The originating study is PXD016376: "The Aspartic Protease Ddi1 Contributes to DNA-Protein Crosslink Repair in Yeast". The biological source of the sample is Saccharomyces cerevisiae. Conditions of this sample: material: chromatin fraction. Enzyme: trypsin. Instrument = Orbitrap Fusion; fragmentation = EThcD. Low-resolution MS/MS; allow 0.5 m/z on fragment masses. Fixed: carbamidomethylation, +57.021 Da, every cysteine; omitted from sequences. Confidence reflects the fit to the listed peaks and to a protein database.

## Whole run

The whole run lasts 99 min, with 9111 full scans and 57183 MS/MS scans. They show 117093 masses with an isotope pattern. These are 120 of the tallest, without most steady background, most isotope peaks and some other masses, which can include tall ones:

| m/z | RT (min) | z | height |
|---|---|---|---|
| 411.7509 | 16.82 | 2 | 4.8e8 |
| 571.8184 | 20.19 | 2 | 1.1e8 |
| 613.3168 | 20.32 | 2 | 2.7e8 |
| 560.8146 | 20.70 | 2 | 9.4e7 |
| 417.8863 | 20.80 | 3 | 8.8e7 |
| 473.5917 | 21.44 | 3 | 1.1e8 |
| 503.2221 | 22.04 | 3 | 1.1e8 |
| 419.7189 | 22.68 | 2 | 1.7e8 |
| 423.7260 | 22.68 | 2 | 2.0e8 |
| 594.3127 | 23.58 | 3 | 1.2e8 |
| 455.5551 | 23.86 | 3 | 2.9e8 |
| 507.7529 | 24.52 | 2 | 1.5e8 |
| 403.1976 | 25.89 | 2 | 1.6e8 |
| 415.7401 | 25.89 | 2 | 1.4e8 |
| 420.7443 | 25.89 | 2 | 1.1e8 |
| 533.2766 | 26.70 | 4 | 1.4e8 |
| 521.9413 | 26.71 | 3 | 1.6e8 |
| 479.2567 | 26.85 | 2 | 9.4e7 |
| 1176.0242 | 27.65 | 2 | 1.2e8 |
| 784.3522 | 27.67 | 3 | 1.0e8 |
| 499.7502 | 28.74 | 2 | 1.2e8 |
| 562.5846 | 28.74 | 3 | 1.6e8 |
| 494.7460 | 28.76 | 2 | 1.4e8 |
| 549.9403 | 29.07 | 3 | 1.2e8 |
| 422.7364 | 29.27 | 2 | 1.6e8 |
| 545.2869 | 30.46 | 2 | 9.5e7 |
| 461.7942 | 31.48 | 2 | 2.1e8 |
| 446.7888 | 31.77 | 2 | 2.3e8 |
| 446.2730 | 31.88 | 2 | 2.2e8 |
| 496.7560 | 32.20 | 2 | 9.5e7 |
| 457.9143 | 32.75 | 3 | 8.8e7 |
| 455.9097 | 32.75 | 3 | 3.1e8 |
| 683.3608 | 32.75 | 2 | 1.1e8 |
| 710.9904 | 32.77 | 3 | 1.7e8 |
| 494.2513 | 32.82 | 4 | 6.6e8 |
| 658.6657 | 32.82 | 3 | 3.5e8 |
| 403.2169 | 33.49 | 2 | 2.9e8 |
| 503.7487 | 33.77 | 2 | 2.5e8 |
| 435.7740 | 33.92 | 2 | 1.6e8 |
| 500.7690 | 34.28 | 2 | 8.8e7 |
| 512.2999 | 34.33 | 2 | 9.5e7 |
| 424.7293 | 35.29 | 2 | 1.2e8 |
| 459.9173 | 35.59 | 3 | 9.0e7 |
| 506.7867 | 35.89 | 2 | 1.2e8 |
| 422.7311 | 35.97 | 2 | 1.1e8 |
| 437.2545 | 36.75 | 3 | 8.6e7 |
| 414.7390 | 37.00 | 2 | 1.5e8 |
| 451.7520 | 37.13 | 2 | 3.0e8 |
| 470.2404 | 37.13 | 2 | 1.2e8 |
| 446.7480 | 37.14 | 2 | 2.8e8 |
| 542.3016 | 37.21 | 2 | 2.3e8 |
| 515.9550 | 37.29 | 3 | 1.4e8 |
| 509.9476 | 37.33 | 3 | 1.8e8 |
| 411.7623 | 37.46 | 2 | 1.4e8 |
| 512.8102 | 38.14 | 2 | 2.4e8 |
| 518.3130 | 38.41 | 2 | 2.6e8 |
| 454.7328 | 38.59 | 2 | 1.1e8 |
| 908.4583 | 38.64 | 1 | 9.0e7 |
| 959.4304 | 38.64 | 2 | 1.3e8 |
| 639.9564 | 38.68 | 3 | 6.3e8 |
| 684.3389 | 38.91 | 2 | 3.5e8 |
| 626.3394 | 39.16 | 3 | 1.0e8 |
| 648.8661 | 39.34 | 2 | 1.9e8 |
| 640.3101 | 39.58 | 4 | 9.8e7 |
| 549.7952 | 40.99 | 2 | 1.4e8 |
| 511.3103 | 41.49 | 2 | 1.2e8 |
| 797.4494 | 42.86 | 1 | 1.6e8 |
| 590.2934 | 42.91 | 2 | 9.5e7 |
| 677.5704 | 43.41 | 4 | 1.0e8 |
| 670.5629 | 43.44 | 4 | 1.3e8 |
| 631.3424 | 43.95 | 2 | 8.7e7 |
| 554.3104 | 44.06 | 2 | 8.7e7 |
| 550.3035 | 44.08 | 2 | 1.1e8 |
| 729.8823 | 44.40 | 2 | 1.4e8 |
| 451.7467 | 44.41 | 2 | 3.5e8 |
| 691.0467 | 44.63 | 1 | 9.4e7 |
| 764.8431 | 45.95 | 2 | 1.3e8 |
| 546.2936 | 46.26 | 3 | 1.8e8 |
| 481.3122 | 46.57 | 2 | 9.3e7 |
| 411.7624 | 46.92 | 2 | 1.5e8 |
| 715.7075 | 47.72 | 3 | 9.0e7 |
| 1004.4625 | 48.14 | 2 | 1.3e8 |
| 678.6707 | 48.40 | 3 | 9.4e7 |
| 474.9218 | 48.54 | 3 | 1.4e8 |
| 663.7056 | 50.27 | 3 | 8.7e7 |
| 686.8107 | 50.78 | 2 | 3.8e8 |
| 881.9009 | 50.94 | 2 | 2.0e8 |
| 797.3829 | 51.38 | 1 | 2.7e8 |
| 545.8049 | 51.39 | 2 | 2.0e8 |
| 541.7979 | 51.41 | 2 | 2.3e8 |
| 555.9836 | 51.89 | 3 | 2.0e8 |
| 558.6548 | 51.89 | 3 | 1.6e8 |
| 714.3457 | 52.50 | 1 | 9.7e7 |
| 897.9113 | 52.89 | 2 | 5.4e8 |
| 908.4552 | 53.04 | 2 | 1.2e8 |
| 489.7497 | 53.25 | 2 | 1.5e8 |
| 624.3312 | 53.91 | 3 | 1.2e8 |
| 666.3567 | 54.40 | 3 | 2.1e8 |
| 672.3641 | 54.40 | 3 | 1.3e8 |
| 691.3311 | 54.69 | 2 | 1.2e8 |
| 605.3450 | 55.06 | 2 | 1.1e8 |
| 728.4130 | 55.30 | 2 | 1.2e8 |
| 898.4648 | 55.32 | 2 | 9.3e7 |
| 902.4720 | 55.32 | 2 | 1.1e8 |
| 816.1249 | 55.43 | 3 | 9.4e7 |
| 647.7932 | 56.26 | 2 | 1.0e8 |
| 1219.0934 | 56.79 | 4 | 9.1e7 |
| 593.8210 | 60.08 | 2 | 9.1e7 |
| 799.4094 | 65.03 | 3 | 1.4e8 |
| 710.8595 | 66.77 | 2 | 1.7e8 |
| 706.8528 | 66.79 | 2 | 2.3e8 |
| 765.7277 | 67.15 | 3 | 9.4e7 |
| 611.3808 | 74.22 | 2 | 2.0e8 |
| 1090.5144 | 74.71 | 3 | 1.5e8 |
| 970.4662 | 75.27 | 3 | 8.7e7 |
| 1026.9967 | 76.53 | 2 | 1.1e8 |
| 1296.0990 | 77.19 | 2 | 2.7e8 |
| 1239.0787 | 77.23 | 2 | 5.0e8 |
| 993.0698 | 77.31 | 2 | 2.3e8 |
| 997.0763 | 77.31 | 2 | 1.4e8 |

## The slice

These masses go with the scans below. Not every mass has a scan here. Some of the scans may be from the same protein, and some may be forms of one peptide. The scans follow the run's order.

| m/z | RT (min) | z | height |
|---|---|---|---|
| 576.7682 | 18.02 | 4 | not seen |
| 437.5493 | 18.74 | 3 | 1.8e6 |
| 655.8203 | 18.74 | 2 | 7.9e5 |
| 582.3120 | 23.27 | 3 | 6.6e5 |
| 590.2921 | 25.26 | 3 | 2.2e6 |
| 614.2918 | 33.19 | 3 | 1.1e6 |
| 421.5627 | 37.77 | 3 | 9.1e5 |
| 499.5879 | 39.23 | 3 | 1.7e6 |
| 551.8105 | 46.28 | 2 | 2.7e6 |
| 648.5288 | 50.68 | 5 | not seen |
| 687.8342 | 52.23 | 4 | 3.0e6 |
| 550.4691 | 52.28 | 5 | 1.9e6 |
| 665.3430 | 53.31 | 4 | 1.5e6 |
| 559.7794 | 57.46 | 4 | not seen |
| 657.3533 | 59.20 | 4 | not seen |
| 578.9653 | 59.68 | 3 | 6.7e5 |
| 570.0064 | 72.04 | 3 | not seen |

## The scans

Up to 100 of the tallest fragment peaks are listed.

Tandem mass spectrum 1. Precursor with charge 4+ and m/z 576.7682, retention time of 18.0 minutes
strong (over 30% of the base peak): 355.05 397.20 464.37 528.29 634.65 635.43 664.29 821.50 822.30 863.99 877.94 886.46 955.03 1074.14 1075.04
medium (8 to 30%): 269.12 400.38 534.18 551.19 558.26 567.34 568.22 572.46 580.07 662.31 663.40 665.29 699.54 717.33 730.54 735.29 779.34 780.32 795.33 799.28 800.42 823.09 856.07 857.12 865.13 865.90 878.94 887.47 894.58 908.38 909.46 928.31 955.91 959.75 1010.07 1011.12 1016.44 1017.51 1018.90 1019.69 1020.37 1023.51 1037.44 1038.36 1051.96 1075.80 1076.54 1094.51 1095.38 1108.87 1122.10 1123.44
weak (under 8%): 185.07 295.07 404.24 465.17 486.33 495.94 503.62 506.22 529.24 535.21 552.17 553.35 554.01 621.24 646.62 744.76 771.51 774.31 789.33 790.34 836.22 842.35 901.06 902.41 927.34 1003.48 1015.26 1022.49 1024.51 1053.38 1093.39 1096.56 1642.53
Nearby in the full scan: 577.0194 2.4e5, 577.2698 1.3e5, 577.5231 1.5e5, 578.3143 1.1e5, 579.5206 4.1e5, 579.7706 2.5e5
Proposed peptide: HNQHQHQQVNEEDLYTQR
Confidence: very strong, 99%
Other contenders: -
From: Phospholipase D1 (SPO14, P36126)
Annotated peaks:
mz,ion
1074.14,c17++
821.50,c13++
664.29,z5
955.03,z15++
464.37,c7++
886.46,z14++
877.94,c14++
634.65,c10++
528.29,c8++
397.20,c3
699.54,c11++
534.18,c4
551.19,z4
1037.44,z8
662.31,c5
1010.07,c16++
799.28,c6
779.34,z6
567.34,y4
269.12,c2
1018.90,z16++
908.38,z7
894.58,y14++
795.33,y6
1020.37,b8-H2O
404.24,y3
927.34,c7
1053.38,y8

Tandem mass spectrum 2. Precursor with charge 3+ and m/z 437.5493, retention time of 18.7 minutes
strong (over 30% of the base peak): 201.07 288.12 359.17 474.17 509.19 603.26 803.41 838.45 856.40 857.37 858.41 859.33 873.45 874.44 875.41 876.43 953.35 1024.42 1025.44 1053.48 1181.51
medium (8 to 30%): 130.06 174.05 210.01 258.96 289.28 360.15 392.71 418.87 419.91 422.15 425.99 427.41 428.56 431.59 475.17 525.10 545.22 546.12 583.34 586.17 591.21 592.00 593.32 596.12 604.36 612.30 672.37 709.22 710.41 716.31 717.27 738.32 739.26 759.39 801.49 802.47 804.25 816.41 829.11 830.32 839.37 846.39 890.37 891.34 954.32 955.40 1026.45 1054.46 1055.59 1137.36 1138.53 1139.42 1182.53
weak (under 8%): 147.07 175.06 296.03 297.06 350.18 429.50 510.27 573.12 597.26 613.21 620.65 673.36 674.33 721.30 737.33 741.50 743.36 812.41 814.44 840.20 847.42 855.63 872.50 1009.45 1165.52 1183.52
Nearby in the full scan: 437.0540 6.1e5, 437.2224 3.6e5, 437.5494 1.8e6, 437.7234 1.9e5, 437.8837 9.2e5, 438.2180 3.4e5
Proposed peptide: RNADELSSYQK
Confidence: very strong, 99%
Other contenders: -
From: Proteasome subunit alpha type-6 (PRE5, P40302)
Annotated peaks:
mz,ion
288.12,c2
359.17,c3
474.17,c4
838.45,z7
1053.48,c9
873.45,b8
1024.42,z9
603.26,c5
803.41,c7
953.35,z8
509.19,z4
1181.51,c10
709.22,z6
596.12,z5
716.31,c6
419.91,z7++
174.05,c1
422.15,z3
612.30,y5
890.37,c8
431.59,p-H2O+++
130.06,y1-NH3
591.21,c10++
586.17,b5
525.10,y4
258.96,z2
147.07,y1

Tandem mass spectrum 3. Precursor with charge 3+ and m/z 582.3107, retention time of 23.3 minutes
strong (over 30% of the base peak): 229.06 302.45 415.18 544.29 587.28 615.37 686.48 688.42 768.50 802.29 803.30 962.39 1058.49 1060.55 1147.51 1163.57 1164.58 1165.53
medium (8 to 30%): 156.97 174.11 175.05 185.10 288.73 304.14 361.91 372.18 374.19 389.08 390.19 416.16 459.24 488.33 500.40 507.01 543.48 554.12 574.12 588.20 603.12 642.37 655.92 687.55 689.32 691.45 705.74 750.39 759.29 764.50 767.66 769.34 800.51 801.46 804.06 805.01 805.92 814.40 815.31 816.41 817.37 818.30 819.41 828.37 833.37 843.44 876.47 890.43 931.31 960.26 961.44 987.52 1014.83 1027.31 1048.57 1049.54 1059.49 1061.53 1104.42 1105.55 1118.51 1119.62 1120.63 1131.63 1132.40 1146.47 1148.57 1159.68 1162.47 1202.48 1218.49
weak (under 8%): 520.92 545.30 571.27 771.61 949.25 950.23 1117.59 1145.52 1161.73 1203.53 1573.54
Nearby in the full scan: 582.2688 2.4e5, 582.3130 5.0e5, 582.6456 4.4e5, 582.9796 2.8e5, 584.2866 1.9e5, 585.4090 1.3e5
Proposed peptide: RKLEAAEGDATVVTER
Confidence: very strong, 98%
Other contenders: -
From: Heterogeneous nuclear rnp K-like protein 2 (HEK2, P38199)
Annotated peaks:
mz,ion
1060.55,z10
686.48,c6
1147.51,y11
587.28,z5
544.29,c4
302.45,c2
1058.49,c10
415.18,c3
688.42,z6
615.37,c5
987.52,c9
931.31,z9
1159.68,c11
1131.63,z11
488.33,z4
389.08,z3
815.31,c7
174.11,c1
759.29,z7
304.14,y2
890.43,y8
1202.48,z12
1218.49,y12

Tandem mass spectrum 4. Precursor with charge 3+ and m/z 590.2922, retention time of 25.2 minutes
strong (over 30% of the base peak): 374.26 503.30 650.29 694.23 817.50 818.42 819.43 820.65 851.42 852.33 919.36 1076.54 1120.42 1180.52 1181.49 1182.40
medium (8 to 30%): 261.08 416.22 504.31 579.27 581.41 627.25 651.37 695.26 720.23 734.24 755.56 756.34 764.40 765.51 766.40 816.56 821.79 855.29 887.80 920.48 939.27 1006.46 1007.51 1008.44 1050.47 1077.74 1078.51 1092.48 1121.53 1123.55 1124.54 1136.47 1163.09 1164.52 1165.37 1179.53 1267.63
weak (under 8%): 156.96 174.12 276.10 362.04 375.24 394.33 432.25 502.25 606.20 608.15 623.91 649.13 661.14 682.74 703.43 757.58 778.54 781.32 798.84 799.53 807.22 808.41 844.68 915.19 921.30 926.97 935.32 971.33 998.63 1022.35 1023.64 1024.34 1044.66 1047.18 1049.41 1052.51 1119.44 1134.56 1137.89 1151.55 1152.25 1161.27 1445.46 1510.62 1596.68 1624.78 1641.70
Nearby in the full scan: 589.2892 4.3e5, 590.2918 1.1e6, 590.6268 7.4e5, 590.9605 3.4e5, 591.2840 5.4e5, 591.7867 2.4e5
Proposed peptide: RSLEFNSQPDYREK
Confidence: very strong, 99%
Other contenders: -
From: Ketol-acid reductoisomerase, mitochondrial (ILV5, P06168)
Annotated peaks:
mz,ion
503.30,c4
650.29,c5
820.65,c13++
374.26,c3
851.42,c7
1076.54,c9
919.36,z7
694.23,z5
1120.42,z9
1006.46,z8
416.22,z3
764.40,c6
1136.47,y9
261.08,c2
756.34,c12++
579.27,z4
755.56,z12++
1267.63,z10
432.25,y3
174.12,c1
1596.68,z13
276.10,y2

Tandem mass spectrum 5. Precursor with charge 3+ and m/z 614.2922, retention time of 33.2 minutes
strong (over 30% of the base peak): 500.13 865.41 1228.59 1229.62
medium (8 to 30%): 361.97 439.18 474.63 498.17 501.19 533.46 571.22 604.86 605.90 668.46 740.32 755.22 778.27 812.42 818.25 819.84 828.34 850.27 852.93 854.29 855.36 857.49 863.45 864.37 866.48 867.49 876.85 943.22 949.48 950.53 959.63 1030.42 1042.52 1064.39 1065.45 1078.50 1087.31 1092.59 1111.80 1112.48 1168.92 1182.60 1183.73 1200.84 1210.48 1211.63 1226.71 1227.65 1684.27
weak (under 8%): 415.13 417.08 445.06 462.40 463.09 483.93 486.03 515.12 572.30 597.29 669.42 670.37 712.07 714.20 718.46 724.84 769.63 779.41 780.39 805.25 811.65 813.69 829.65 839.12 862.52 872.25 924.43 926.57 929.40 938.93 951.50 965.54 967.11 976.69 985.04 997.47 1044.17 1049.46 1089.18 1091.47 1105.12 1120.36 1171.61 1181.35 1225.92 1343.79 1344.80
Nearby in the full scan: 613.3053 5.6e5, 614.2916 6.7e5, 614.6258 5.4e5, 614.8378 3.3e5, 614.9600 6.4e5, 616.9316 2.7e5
Proposed peptide: RYYDYDHGSLGEPIR
Confidence: very strong, 99%
Other contenders: -
From: Glucan 1,3-beta-glucosidase I/II (EXG1, P23776)
Annotated peaks:
mz,ion
500.13,c3
498.17,z4
1227.65,z11
949.48,z9
778.27,c5
812.42,z8
755.22,z7
1087.31,c8
571.22,y5
1064.39,z10
668.46,z6
828.34,y8
1030.42,c7

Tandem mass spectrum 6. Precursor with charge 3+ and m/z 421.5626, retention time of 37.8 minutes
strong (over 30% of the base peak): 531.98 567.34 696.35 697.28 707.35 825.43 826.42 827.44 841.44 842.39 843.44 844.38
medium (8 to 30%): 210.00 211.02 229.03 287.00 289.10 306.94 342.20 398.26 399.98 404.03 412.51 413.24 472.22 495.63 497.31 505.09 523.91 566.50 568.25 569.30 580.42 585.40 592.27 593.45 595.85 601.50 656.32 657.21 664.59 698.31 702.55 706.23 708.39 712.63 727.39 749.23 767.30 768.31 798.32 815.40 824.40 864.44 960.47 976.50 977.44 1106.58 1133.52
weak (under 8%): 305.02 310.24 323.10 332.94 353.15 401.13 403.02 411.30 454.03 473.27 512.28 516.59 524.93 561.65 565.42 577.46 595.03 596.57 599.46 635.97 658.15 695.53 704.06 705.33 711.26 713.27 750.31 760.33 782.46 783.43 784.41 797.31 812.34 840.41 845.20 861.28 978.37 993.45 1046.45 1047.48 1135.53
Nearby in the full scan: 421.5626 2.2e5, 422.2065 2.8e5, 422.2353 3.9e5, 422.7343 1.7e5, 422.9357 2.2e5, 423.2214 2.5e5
Proposed peptide: SISFDEALPRK
Confidence: very strong, 99%
Other contenders: -
From: Nucleolar protein 12 (NOP12, Q08208)
Annotated peaks:
mz,ion
697.28,z6
567.34,c5 or c10++
696.35,c6
531.98,y9++
523.91,z9++
977.44,c9
497.31,z4
767.30,c7
960.47,b9
287.00,z2
1133.52,c10
580.42,z10++
812.34,z7
1046.45,z9

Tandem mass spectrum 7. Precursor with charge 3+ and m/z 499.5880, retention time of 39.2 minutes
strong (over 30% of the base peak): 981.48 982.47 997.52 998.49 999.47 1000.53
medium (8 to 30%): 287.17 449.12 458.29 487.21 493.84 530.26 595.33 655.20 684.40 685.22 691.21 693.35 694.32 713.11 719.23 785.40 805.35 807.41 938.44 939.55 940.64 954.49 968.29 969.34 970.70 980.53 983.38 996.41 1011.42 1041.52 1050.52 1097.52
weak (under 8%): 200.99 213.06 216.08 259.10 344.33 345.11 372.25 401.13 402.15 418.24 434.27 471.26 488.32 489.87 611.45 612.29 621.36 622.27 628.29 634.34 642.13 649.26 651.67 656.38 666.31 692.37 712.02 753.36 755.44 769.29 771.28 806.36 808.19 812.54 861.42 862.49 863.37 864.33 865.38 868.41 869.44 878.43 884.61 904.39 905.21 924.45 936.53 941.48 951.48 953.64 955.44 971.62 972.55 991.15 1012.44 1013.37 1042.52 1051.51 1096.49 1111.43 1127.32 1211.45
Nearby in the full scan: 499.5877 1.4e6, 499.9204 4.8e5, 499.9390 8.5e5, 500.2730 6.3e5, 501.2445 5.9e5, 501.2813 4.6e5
Proposed peptide: QIIDFGNYEGGRK
Confidence: very strong, 99%
Other contenders: -
From: 3'(2'),5'-bisphosphate nucleotidase (MET22, P32179)
Annotated peaks:
mz,ion
684.40,c12++
530.26,z5
287.17,z2
691.21,c6
807.41,z7
805.35,c7
693.35,z6
1011.42,z9
487.21,c4
1097.52,c9
634.34,c5
372.25,c3
259.10,c2

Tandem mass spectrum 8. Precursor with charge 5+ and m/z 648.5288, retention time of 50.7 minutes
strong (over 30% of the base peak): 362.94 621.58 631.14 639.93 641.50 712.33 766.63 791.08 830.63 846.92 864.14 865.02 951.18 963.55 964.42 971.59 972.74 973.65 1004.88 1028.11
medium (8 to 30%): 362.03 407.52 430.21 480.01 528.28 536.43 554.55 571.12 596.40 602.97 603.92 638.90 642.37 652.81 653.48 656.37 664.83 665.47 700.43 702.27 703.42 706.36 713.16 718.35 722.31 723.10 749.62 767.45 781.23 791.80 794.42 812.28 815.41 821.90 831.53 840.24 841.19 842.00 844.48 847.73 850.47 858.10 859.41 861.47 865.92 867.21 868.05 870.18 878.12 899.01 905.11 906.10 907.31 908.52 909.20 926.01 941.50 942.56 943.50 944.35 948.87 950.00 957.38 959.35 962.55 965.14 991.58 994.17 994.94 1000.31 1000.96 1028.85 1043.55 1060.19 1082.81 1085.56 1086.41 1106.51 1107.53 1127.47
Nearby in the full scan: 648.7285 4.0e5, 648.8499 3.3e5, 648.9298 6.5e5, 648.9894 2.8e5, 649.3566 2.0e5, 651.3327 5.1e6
Proposed peptide: NPAPMHGHVILGSDHMPILVYQISPEETR
Confidence: very strong, 99%
Other contenders: -
From: Squalene epoxidase ERG1 (ERG1, P32476)
Annotated peaks:
mz,ion
631.14,y5
791.08,c15++
830.63,z14++
943.50,z8
702.27,z6
722.31,c7
528.28,c5
941.50,b9
859.41,c8
718.35,y6
1106.51,z9
815.41,z7
959.35,y8

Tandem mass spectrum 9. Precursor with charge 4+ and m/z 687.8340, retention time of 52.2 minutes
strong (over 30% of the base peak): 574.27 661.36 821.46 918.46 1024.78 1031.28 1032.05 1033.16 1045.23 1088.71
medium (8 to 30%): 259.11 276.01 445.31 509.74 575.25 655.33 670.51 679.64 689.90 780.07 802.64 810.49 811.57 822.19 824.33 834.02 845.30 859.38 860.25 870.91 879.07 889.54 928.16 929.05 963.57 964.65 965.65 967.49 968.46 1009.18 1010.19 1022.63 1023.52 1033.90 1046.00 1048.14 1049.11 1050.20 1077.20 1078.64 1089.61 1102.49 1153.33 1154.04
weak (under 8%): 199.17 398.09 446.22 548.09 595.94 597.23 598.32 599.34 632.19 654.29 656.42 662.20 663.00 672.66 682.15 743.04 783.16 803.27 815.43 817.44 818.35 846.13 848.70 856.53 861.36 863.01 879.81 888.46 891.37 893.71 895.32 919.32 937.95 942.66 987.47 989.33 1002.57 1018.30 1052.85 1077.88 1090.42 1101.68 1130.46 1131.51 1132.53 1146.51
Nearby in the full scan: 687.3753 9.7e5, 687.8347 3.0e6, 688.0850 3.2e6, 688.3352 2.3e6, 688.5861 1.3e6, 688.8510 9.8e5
Proposed peptide: GVDRESYANHLAEVAMATYGLSHTR
Confidence: very strong, 99%
Other contenders: -
From: Pleiotropic ABC efflux transporter of multiple drugs (PDR5, P33302)
Annotated peaks:
mz,ion
918.46,z8
1088.71,z20++
1045.23,z19++
574.27,c5
661.36,c6
963.57,z18++
445.31,c4
1077.20,c20++
1153.33,z21++
810.49,y15++
824.33,c7
879.07,y16++
928.16,z17++
259.11,y2-NH3
780.07,c14++
802.64,z15++
670.51,y6
276.01,y2
870.91,z16++
817.44,z7
1146.51,c10

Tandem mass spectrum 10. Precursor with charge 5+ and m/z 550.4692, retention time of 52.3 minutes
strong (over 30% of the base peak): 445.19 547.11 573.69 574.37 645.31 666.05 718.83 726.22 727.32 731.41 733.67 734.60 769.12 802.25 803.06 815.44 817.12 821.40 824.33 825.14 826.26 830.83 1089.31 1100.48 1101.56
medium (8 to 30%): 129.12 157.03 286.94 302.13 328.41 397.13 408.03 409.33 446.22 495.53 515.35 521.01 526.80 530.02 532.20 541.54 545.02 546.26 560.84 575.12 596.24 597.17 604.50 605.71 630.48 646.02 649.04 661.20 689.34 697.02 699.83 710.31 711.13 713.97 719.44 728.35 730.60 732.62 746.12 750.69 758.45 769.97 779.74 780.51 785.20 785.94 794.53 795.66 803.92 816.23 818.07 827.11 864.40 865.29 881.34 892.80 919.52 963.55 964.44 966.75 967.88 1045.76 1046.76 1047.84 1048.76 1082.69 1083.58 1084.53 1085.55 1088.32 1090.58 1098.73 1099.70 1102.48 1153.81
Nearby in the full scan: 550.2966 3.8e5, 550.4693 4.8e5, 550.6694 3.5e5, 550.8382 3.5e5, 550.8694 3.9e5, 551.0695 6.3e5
Same neutral mass as scan 9, in a different charge state and at about the same time. Shared peaks include that scan's c4, c5, c6, c7, z7, z15++ and z18++.
Proposed peptide: GVDRESYANHLAEVAMATYGLSHTR
Confidence: strong, 95%
Other contenders: -
From: Pleiotropic ABC efflux transporter of multiple drugs (PDR5, P33302)
Annotated peaks:
mz,ion
802.25,z15++
574.37,c5
824.33,c7
445.19,c4
718.83,y13++
731.41,y20+++
817.12,z7
666.05,c12++
815.44,c15++
397.13,z3
661.20,c6
646.02,z12++
710.31,z13++
963.55,z18++
157.03,b2
129.12,a2

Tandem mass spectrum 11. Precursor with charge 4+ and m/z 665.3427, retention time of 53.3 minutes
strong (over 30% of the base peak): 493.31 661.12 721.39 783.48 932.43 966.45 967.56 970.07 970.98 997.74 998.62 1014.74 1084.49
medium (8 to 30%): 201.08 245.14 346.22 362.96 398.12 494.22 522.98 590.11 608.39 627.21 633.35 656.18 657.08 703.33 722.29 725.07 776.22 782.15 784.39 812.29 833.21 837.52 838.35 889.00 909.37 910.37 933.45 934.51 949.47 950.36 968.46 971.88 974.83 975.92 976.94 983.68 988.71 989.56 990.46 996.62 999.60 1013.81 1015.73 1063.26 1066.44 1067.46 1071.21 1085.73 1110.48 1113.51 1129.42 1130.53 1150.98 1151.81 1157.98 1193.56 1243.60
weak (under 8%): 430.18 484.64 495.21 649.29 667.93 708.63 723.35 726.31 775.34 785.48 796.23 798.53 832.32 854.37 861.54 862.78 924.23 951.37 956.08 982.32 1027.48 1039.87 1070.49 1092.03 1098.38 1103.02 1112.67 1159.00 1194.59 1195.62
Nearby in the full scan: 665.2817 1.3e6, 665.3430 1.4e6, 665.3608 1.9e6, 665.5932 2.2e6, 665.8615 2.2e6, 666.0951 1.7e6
Proposed peptide: KVTFDIEPYKPINTSLYLCDNK
Confidence: very strong, 99%
Other contenders: -
From: Eukaryotic peptide chain release factor subunit 1 (SUP45, P12385)
Annotated peaks:
mz,ion
970.07,z16++
1084.49,z18++
721.39,c6
493.31,c4
932.43,c16++
783.48,y13++
661.12,p-H2O++++
782.15,c13++
996.62,z8
725.07,c12++
346.22,c3
245.14,z2 or c2
909.37,z7
633.35,z5
812.29,y6
608.39,c5
1113.51,y9
1110.48,c9
649.29,y5

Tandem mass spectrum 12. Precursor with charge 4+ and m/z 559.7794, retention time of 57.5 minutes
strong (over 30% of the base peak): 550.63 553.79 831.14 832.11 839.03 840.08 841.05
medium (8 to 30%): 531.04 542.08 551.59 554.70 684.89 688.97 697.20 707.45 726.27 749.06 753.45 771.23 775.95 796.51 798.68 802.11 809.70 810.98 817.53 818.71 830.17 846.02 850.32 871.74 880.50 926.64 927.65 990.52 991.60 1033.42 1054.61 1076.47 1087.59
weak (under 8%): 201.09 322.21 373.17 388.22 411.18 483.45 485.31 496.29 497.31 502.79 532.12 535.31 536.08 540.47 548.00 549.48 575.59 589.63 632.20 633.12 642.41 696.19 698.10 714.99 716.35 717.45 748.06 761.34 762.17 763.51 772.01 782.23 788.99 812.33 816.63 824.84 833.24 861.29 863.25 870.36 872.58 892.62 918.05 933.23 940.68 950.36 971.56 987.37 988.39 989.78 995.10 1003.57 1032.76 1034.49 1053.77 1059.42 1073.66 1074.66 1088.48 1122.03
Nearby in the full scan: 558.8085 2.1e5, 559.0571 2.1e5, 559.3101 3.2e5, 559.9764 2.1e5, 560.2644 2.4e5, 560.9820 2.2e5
Proposed peptide: KLECIAEDVEYEVFHVQK
Confidence: strong, 90%
Other contenders: -
From: Putative glutamine amidotransferase YLR126C (YLR126C, Q12288)
Annotated peaks:
mz,ion
749.06,c12++
688.97,z11++
798.68,c13++
753.45,z12++
1033.42,z8

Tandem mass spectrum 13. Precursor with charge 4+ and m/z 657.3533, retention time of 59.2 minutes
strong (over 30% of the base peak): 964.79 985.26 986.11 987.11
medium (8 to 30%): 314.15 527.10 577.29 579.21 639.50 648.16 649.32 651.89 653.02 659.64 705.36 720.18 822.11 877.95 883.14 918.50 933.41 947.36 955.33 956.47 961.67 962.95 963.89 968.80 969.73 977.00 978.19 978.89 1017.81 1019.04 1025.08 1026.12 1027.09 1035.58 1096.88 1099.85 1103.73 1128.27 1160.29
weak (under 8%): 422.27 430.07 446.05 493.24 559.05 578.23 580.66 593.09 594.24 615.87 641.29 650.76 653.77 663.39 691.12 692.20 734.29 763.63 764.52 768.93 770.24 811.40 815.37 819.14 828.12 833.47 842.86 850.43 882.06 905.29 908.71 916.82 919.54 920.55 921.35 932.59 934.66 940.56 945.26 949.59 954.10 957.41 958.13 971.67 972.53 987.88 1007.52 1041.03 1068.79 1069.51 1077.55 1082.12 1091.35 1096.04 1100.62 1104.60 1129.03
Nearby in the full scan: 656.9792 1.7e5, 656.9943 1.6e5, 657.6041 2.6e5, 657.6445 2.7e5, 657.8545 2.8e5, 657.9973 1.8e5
Proposed peptide: KYIATIGVEVHPLSFYTNFGEIK
Confidence: very strong, 98%
Other contenders: -
From: GTP-binding nuclear protein GSP1/CNR1 (GSP1, P32835) (or a close relative)
Annotated peaks:
mz,ion
651.89,z11++
720.18,c13++
1128.27,c20++
883.14,z15++
955.33,z8
1017.81,z18++ or b18++
918.50,c16++
1099.85,c19++
1160.29,z21++
577.29,z5 or b5
1103.73,z20++

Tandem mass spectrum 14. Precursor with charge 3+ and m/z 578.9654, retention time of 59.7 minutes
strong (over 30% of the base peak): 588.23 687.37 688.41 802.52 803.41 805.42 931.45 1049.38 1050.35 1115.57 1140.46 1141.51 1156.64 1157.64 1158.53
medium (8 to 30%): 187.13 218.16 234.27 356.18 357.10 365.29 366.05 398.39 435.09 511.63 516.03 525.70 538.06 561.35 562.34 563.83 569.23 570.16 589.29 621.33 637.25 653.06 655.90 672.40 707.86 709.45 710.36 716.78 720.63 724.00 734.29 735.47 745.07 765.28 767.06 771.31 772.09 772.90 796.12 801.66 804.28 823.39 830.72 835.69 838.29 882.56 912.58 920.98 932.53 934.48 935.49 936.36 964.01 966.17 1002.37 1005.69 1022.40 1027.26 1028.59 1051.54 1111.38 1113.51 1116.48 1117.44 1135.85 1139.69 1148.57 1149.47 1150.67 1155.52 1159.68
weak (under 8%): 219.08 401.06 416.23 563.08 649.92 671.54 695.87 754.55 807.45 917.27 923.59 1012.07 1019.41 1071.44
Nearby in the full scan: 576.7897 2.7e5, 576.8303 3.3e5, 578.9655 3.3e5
Proposed peptide: WDIRVDEALQQFSK
Confidence: very strong, 99%
Other contenders: -
From: m7GpppN-mRNA hydrolase (DCP2, P53550)
Annotated peaks:
mz,ion
803.41,c13++
687.37,c5
588.23,c4
1115.57,c9
1049.38,z9
931.45,c7
802.52,c6
805.42,z7
621.33,z5
767.06,z13++
653.06,z11++
218.16,z2
1148.57,z10
934.48,z8
709.45,z12++
1002.37,c8
365.29,z3
734.29,z6
637.25,y5

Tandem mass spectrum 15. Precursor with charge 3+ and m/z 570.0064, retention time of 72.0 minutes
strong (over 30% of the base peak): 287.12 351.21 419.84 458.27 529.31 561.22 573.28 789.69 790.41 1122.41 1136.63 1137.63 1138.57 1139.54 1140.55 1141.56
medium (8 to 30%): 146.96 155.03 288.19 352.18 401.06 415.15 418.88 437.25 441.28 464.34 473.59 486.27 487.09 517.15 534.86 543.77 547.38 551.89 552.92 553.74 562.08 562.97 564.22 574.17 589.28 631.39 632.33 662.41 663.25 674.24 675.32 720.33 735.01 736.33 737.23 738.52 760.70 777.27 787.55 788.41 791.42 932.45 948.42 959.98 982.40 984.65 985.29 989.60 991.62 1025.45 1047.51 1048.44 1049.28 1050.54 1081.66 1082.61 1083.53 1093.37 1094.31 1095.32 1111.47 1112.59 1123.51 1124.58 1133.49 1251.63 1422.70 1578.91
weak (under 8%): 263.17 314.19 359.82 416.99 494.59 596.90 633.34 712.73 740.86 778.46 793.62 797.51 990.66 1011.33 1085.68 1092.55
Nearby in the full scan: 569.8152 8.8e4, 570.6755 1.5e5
Proposed peptide: RILVYDLVFDTLIK
Confidence: very strong, 99%
Other contenders: -
From: Nucleoporin NUP170 (NUP170, P38181)
Annotated peaks:
mz,ion
1136.63,c9
287.12,c2
790.41,c13++
458.27,z4
573.28,z5
662.41,c5
1047.51,z9
720.33,z6
777.27,c6
1251.63,c10
736.33,y6
146.96,y1
989.60,c8
437.25,b7++
1422.70,z12
932.45,z8
1578.91,c13
589.28,y5

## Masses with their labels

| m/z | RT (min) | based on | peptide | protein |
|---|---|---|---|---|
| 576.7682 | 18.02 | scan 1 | HNQHQHQQVNEEDLYTQR | SPO14 |
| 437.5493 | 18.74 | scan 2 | RNADELSSYQK | PRE5 |
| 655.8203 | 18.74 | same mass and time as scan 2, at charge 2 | RNADELSSYQK | PRE5 |
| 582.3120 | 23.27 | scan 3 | RKLEAAEGDATVVTER | HEK2 |
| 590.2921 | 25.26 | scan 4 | RSLEFNSQPDYREK | ILV5 |
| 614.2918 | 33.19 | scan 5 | RYYDYDHGSLGEPIR | EXG1 |
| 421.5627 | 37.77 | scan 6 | SISFDEALPRK | NOP12 |
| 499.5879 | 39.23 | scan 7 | QIIDFGNYEGGRK | MET22 |
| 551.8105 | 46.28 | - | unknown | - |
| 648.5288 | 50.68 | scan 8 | NPAPMHGHVILGSDHMPILVYQISPEETR | ERG1 |
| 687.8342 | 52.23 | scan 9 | GVDRESYANHLAEVAMATYGLSHTR | PDR5 |
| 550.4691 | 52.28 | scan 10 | GVDRESYANHLAEVAMATYGLSHTR | PDR5 |
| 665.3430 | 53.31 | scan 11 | KVTFDIEPYKPINTSLYLCDNK | SUP45 |
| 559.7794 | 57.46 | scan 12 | KLECIAEDVEYEVFHVQK | YLR126C |
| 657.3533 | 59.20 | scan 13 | KYIATIGVEVHPLSFYTNFGEIK | GSP1 (or a close relative) |
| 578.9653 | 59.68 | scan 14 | WDIRVDEALQQFSK | DCP2 |
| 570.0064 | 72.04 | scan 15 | RILVYDLVFDTLIK | NUP170 |